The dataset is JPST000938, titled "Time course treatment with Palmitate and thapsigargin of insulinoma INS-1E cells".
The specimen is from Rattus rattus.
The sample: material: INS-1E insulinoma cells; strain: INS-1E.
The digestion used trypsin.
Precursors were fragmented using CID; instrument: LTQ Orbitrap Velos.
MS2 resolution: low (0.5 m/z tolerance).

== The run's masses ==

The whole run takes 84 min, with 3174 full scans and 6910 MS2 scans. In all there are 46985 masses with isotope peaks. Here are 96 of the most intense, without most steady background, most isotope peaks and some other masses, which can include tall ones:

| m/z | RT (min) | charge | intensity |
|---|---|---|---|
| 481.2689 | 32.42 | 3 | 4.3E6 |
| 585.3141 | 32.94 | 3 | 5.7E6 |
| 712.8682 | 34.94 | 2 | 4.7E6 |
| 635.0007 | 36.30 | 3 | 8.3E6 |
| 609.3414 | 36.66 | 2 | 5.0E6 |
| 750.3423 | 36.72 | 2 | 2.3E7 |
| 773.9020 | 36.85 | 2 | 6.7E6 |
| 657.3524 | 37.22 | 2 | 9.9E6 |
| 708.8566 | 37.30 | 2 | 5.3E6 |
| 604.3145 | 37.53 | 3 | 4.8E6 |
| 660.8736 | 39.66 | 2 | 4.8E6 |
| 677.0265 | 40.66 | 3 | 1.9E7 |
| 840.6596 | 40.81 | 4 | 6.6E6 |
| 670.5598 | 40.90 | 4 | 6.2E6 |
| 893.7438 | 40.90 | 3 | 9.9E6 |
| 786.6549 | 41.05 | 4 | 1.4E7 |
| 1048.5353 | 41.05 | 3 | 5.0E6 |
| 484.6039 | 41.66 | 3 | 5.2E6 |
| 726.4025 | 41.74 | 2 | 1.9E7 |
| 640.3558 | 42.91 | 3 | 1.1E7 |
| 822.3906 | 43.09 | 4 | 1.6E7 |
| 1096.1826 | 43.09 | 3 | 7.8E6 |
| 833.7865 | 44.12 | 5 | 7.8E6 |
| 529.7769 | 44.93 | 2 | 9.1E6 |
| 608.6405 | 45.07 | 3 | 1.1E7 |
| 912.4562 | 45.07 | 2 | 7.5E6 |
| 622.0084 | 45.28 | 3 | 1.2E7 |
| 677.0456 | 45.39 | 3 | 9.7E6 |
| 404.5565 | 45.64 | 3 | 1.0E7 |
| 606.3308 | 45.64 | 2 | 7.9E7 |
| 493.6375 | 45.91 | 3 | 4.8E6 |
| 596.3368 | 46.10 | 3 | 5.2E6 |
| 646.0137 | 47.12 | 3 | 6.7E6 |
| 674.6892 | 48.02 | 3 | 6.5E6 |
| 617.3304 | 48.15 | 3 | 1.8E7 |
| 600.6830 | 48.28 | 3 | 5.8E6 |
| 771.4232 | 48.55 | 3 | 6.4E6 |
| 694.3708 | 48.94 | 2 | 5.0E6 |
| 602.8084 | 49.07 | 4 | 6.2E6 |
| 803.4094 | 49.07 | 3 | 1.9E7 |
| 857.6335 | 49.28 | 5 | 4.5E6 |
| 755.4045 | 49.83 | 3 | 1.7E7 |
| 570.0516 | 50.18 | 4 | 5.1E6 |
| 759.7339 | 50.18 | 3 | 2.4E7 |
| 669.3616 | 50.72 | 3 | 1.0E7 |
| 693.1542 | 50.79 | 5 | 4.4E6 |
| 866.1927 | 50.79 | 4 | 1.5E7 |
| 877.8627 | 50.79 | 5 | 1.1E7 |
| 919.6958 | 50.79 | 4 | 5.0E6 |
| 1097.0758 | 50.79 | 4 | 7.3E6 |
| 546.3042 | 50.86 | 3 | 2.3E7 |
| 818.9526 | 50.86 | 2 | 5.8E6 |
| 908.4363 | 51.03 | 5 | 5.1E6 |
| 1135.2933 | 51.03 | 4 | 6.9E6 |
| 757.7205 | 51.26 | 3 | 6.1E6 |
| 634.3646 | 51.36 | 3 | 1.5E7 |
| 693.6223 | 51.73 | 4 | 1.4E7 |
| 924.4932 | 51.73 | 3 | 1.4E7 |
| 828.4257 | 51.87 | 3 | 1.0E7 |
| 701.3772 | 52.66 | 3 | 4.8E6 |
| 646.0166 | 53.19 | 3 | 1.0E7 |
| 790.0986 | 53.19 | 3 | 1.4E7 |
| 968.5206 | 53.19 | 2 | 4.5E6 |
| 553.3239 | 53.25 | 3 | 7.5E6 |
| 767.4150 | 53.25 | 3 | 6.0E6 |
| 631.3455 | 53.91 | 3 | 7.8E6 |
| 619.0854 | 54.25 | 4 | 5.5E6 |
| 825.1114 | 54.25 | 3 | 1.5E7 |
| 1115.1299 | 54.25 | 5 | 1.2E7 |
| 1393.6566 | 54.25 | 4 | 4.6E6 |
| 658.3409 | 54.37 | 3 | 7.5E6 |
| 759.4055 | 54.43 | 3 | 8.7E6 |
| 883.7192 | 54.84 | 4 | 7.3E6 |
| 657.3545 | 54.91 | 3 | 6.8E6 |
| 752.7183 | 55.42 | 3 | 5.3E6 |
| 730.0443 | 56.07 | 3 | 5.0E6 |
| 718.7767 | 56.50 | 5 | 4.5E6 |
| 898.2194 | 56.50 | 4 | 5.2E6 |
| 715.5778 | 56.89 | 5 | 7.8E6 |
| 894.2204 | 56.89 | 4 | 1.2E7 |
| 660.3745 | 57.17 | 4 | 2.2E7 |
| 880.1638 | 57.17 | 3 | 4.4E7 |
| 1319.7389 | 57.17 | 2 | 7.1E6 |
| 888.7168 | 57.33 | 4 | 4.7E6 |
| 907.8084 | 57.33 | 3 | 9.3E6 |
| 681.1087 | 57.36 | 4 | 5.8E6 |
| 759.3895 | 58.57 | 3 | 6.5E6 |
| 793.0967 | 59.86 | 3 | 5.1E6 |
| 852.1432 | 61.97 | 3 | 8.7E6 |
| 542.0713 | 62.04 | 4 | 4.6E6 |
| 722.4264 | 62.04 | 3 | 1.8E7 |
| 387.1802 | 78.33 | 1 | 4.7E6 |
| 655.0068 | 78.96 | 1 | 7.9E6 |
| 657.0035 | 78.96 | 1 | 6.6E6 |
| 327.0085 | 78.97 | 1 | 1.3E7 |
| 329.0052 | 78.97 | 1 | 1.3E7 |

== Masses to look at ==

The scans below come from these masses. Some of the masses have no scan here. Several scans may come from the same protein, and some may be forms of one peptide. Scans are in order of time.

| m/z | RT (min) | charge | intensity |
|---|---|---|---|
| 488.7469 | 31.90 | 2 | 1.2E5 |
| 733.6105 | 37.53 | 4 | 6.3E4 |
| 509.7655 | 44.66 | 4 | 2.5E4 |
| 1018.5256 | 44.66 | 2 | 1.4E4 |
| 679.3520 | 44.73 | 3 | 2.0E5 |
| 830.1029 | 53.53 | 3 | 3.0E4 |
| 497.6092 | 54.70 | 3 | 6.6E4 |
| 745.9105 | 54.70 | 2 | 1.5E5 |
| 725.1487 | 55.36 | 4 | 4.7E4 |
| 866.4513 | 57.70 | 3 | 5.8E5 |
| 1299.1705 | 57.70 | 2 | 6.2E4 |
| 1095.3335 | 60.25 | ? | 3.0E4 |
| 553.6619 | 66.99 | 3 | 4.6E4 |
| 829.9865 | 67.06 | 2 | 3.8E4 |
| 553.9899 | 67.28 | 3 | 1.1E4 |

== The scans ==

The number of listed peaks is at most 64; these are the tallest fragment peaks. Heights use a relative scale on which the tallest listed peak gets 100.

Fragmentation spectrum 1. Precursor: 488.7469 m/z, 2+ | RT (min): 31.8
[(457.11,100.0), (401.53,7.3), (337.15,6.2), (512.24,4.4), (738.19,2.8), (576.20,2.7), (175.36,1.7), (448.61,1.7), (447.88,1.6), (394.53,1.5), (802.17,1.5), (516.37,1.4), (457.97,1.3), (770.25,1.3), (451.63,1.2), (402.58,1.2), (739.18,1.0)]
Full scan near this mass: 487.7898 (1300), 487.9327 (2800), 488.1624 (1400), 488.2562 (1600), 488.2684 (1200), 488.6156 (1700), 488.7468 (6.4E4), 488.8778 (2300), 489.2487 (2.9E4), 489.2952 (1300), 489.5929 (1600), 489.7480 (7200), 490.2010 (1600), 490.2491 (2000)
Fragment ions:
401.53: y3
337.15: y5++
576.20: b4
402.58: y3 13C
ID: (+42.01)-M(+15.99)DRDLLR - 90%
From: Tetratricopeptide repeat domain 14 (Predicted), isoform CRA_c (Ttc14, A6IHS1, Rattus norvegicus)

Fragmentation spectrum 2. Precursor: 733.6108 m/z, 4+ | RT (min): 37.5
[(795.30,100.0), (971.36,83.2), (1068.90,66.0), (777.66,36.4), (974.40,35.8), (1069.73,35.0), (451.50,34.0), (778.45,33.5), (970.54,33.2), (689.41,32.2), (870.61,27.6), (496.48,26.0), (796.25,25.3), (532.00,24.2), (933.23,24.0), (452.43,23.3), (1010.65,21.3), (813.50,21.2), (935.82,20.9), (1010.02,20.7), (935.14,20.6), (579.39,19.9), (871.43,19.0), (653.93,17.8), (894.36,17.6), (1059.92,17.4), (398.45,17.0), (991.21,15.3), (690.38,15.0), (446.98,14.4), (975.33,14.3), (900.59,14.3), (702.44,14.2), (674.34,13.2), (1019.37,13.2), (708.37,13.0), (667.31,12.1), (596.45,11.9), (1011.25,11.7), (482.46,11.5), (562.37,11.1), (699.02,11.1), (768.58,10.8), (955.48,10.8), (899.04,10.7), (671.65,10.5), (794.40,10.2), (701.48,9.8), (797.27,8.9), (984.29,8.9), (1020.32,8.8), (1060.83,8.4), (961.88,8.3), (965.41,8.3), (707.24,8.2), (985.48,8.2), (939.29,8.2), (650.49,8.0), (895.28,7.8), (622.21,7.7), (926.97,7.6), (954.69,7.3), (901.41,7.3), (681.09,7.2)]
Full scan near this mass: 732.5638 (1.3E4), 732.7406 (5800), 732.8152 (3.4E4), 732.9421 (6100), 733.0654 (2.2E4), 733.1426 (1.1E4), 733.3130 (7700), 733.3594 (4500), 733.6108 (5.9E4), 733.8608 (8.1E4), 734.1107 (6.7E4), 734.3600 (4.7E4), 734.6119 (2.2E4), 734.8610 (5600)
Fragment ions:
795.30: y4 or b4
971.36: y16++
1068.90: y18++ or b18++
777.66: y12++
974.40: b6-NH3
451.50: y1
689.41: b10++
813.50: y13++
579.39: y2
894.36: y5
975.33: b6-NH3 13C
708.37: y3
667.31: b3
699.02: y10++
768.58: b12++
965.41: y6
895.28: y5 13C
ID: (+304.21)-M(+15.99)SQQPVAEDAGTEC(+57.02)AAAVSEQK(+304.21) - 99%
From: Mediator of DNA damage checkpoint protein 1 (Mdc1, Q5U2M8, Rattus norvegicus)

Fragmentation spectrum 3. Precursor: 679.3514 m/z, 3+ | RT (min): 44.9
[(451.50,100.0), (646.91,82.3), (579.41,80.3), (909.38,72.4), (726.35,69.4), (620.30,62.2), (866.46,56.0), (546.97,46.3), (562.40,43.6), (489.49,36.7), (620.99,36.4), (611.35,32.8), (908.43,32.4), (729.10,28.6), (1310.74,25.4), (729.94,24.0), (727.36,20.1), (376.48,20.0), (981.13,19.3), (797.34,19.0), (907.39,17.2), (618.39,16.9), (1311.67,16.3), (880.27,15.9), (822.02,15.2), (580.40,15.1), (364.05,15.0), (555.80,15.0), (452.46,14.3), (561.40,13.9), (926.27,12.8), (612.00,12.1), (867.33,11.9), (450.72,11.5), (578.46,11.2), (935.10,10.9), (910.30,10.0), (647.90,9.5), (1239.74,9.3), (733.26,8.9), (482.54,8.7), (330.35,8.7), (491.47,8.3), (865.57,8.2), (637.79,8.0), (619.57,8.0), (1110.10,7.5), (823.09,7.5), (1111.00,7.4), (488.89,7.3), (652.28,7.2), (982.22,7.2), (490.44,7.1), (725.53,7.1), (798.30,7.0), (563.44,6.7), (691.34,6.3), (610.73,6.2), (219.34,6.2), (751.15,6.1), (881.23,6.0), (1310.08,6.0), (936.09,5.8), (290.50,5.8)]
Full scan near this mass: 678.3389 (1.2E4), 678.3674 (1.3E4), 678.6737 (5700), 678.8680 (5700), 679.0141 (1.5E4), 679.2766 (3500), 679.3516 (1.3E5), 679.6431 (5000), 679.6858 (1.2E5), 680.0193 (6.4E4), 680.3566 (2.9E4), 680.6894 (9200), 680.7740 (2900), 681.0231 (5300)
Fragment ions:
451.50: y1
646.91: b9-H2O++
579.41: y2
726.35: y3
620.30: b8++
546.97: b7-H2O++
562.40: y2-NH3
489.49: b2
611.35: b8-H2O++
1310.74: b9
727.36: y3 13C
376.48: b1
797.34: y4
618.39: b3
1311.67: b9 13C
880.27: b5
822.02: y11-H2O++
580.40: y2 13C
364.05: y3++
555.80: b7++
452.46: y1 13C
561.40: y2-H2O
1239.74: b8
733.26: b4
482.54: b6-H2O++
491.47: b6++
619.57: b3 13C
652.28: y8++
490.44: b2 13C
798.30: y4 13C
563.44: y2-NH3 13C
881.23: b5 13C
290.50: y2++
ID: (+304.21)-AIEDM(+15.99)TEEAFQK(+304.21) - 99%
From: Insulin-degrading enzyme (Ide, P35559, Rattus norvegicus)

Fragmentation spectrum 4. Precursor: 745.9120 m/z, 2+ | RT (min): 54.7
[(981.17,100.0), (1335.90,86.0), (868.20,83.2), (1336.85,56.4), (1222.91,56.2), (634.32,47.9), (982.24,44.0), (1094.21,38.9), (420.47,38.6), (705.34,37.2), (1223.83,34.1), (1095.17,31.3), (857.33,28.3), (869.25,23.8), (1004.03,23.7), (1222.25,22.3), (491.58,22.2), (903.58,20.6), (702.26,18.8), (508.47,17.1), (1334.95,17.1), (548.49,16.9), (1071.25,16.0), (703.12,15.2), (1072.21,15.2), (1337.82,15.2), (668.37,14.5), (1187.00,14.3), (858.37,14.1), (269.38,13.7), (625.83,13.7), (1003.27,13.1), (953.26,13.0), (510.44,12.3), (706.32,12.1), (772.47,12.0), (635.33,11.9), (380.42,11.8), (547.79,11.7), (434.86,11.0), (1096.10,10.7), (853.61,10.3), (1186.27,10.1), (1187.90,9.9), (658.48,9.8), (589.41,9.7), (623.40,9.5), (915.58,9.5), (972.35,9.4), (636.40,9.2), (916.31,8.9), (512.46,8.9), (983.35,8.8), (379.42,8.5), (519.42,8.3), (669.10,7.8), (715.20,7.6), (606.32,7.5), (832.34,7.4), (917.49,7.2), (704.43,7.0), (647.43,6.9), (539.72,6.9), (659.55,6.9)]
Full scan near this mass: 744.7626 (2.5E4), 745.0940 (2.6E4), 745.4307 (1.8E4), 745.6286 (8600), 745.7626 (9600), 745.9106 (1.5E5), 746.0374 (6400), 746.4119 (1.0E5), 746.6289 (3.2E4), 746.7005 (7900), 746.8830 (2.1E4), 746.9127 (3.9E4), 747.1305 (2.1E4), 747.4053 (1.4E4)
Fragment ions:
981.17: b6
868.20: b5
634.32: b3
982.24: b6 13C
1094.21: b7
705.34: b4
1095.17: b7 13C
857.33: y7
869.25: b5 13C
1071.25: y9
858.37: y7 13C
706.32: b4 13C
635.33: b3 13C
623.40: y5
972.35: y8
ID: (+304.21)-DVDAYLLQLH - 99%
From: RCG27010 (Katnbl1, F7FMD9, Rattus norvegicus)

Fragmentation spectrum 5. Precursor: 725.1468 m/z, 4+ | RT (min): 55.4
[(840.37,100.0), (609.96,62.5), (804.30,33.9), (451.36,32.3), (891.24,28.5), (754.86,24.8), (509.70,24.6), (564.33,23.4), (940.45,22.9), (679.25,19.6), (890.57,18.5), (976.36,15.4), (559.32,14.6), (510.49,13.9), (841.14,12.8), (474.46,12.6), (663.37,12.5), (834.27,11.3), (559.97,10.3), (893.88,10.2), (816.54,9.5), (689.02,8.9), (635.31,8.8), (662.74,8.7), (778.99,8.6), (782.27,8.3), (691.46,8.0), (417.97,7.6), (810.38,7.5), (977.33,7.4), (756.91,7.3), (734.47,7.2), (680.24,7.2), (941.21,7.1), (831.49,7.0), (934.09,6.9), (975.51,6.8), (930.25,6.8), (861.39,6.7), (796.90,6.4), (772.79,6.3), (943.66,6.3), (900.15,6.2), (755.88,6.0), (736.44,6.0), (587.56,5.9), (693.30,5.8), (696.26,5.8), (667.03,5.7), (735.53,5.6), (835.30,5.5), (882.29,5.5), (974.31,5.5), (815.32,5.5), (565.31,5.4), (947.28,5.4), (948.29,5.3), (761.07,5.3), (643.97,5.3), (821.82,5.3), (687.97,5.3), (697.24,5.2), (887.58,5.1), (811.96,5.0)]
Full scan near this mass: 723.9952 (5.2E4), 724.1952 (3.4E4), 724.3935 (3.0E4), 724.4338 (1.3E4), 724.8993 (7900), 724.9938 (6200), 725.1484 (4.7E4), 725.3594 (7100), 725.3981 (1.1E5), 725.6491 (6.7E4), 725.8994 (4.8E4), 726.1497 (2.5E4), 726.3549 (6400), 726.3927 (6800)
Fragment ions:
840.37: y13++
609.96: b9++
451.36: y1
891.24: y14++
564.33: y2
940.45: y15++
976.36: y16++
834.27: b5
635.31: y3
835.30: b5 13C
565.31: y2 13C
ID: (+304.21)-ESSLILAVTPANM(+15.99)DLANSDALK(+304.21) - 90%
From: Dynamin-2 (Dnm2, P39052, Rattus norvegicus)

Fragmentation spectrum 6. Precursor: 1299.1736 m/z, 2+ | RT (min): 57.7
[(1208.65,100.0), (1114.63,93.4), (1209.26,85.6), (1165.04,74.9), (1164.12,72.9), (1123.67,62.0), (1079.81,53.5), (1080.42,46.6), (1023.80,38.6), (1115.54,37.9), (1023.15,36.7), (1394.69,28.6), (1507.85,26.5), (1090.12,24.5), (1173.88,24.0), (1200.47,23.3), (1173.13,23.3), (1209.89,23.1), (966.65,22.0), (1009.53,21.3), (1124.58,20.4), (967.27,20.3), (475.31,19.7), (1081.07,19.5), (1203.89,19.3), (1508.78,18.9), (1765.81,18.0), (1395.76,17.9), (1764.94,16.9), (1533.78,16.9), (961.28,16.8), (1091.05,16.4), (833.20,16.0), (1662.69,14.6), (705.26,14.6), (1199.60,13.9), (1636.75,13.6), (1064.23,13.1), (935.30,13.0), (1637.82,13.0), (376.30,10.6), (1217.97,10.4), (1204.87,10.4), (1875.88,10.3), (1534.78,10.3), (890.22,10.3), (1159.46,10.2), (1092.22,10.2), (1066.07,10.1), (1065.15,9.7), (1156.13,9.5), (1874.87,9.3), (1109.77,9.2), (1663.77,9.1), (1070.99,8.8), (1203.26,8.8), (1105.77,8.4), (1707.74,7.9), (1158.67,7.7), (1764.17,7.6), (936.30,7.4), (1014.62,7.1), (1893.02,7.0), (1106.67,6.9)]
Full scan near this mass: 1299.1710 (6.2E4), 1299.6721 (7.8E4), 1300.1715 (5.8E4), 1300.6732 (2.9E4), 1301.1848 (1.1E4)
Fragment ions:
1208.65: b20++
1123.67: b18++
1080.42: b17++
1023.80: b16++
1394.69: y12
1507.85: y13
1173.13: b19++
967.27: b15++
475.31: b2
1203.89: b9
1508.78: y13 13C
1765.81: y16 13C
1395.76: y12 13C
1764.94: y16
1533.78: b12
961.28: b7
1662.69: b13
705.26: b4
1636.75: y14
935.30: y8
1637.82: y14 13C
376.30: b1
1204.87: b9 13C
1875.88: y17-H2O 13C
1534.78: b12 13C
1874.87: y17-H2O
1663.77: b13 13C
1707.74: y15
936.30: y8 13C
1014.62: b16-H2O++
1893.02: y17
ID: (+304.21)-AVTEQGAELSNEERNLLSVAY - 99%
From: 14-3-3 protein theta (Ywhaq, P68255, Rattus norvegicus)

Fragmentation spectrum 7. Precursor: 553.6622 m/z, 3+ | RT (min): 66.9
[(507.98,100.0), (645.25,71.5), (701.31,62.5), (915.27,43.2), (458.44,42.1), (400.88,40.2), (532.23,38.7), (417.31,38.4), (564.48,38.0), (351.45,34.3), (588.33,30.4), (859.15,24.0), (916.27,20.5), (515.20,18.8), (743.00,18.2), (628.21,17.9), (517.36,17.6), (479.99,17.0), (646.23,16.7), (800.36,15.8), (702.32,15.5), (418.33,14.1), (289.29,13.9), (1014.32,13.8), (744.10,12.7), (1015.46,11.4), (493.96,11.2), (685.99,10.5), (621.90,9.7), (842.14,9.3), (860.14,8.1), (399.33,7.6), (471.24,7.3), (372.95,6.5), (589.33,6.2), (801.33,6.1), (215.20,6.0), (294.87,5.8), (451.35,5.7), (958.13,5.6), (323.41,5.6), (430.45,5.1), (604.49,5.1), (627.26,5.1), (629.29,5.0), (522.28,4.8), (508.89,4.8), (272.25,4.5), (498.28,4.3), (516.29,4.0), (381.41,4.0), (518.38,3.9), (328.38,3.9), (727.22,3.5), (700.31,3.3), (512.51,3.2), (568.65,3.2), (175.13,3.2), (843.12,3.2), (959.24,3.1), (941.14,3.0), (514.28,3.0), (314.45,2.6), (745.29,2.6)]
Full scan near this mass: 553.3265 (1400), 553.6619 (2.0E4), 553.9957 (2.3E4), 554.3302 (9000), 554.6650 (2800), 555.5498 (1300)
Fragment ions:
507.98: b7++
645.25: y5
701.31: b4
915.27: b6
458.44: b6++
400.88: b5++
532.23: y4
417.31: y3
564.48: b8++
351.45: b4++
588.33: b3
859.15: y7
916.27: b6 13C
515.20: y4-NH3
743.00: b11++
628.21: y5-NH3
517.36: b2
479.99: y8++
646.23: y5 13C
800.36: b5
702.32: b4 13C
289.29: y2
685.99: b10++
860.14: y7 13C
589.33: b3 13C
801.33: b5 13C
627.26: y5-H2O
629.29: y5-NH3 13C
516.29: y4-NH3 13C
518.38: b2 13C
175.13: y1
ID: (+304.21)-LVAIVDVIDQNR - 99%
From: Large ribosomal subunit protein eL14 (Rpl14, Q63507, Rattus norvegicus)

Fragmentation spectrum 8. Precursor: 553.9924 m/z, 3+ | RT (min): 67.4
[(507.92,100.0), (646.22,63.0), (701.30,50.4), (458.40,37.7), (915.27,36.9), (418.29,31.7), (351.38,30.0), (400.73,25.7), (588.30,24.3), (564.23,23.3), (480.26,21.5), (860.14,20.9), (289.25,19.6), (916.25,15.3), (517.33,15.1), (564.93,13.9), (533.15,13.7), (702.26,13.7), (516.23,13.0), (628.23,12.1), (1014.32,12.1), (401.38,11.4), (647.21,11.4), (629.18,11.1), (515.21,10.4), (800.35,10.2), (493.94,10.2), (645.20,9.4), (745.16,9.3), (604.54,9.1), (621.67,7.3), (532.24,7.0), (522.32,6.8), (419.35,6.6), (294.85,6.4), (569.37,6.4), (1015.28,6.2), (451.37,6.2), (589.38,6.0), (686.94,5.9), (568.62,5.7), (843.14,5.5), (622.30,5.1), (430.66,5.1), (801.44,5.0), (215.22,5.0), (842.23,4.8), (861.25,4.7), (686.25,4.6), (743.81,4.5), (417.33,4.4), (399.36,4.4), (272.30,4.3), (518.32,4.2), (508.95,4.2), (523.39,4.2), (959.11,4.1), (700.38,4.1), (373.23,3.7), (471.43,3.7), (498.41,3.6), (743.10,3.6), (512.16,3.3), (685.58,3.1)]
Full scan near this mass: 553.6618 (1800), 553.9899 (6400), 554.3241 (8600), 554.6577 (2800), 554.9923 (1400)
Fragment ions:
507.92: b7++
646.22: y5
701.30: b4
458.40: b6++
915.27: b6
418.29: b1 or y3
351.38: b4++
400.73: b5++
588.30: b3
564.23: b8++
480.26: y8++
860.14: y7
289.25: y2
916.25: b6 13C
517.33: b2
533.15: y4
702.26: b4 13C
516.23: y4-NH3
628.23: y5-H2O
647.21: y5 13C
515.21: y4-H2O
800.35: b5
745.16: y6
589.38: b3 13C
430.66: y7++
801.44: b5 13C
861.25: y7 13C
518.32: b2 13C
373.23: y6++
ID: (+304.21)-LVAIVDVIDQ(+0.98)NR - 45% or (+304.21)-LVAIVDVIDQN(+0.98)R - 5%
Positional isomers that this scan does not fully resolve.
From: Large ribosomal subunit protein eL14 (Rpl14, Q63507, Rattus norvegicus), if the peptide is right

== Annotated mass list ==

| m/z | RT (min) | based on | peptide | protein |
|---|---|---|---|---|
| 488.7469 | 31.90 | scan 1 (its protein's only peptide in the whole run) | (+42.01)-M(+15.99)DRDLLR | Ttc14 (rests on one peptide) |
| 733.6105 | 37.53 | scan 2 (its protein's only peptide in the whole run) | (+304.21)-M(+15.99)SQQPVAEDAGTEC(+57.02)AAAVSEQK(+304.21) | Mdc1 (rests on one peptide) |
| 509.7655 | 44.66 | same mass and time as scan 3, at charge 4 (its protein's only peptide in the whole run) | (+304.21)-AIEDM(+15.99)TEEAFQK(+304.21) | Ide (rests on one peptide) |
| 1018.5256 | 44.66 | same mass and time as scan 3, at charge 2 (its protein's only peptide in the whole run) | (+304.21)-AIEDM(+15.99)TEEAFQK(+304.21) | Ide (rests on one peptide) |
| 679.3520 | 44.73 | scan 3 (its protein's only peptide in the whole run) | (+304.21)-AIEDM(+15.99)TEEAFQK(+304.21) | Ide (rests on one peptide) |
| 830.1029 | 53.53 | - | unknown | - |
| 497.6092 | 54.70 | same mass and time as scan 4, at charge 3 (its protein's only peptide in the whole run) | (+304.21)-DVDAYLLQLH | Katnbl1 (rests on one peptide) |
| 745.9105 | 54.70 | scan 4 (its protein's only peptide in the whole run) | (+304.21)-DVDAYLLQLH | Katnbl1 (rests on one peptide) |
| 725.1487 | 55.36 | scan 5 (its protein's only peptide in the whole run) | (+304.21)-ESSLILAVTPANM(+15.99)DLANSDALK(+304.21) | Dnm2 (rests on one peptide) |
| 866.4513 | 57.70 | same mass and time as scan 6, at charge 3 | (+304.21)-AVTEQGAELSNEERNLLSVAY | Ywhaq |
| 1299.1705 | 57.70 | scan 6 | (+304.21)-AVTEQGAELSNEERNLLSVAY | Ywhaq |
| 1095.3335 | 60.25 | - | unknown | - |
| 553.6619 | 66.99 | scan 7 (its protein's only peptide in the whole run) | (+304.21)-LVAIVDVIDQNR | Rpl14 (rests on one peptide) |
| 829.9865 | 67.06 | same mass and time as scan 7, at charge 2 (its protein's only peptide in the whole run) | (+304.21)-LVAIVDVIDQNR | Rpl14 (rests on one peptide) |
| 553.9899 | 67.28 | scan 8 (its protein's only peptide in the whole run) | (+304.21)-LVAIVDVIDQ(+0.98)NR (only a guess) | Rpl14, if the peptide is right (rests on one peptide) |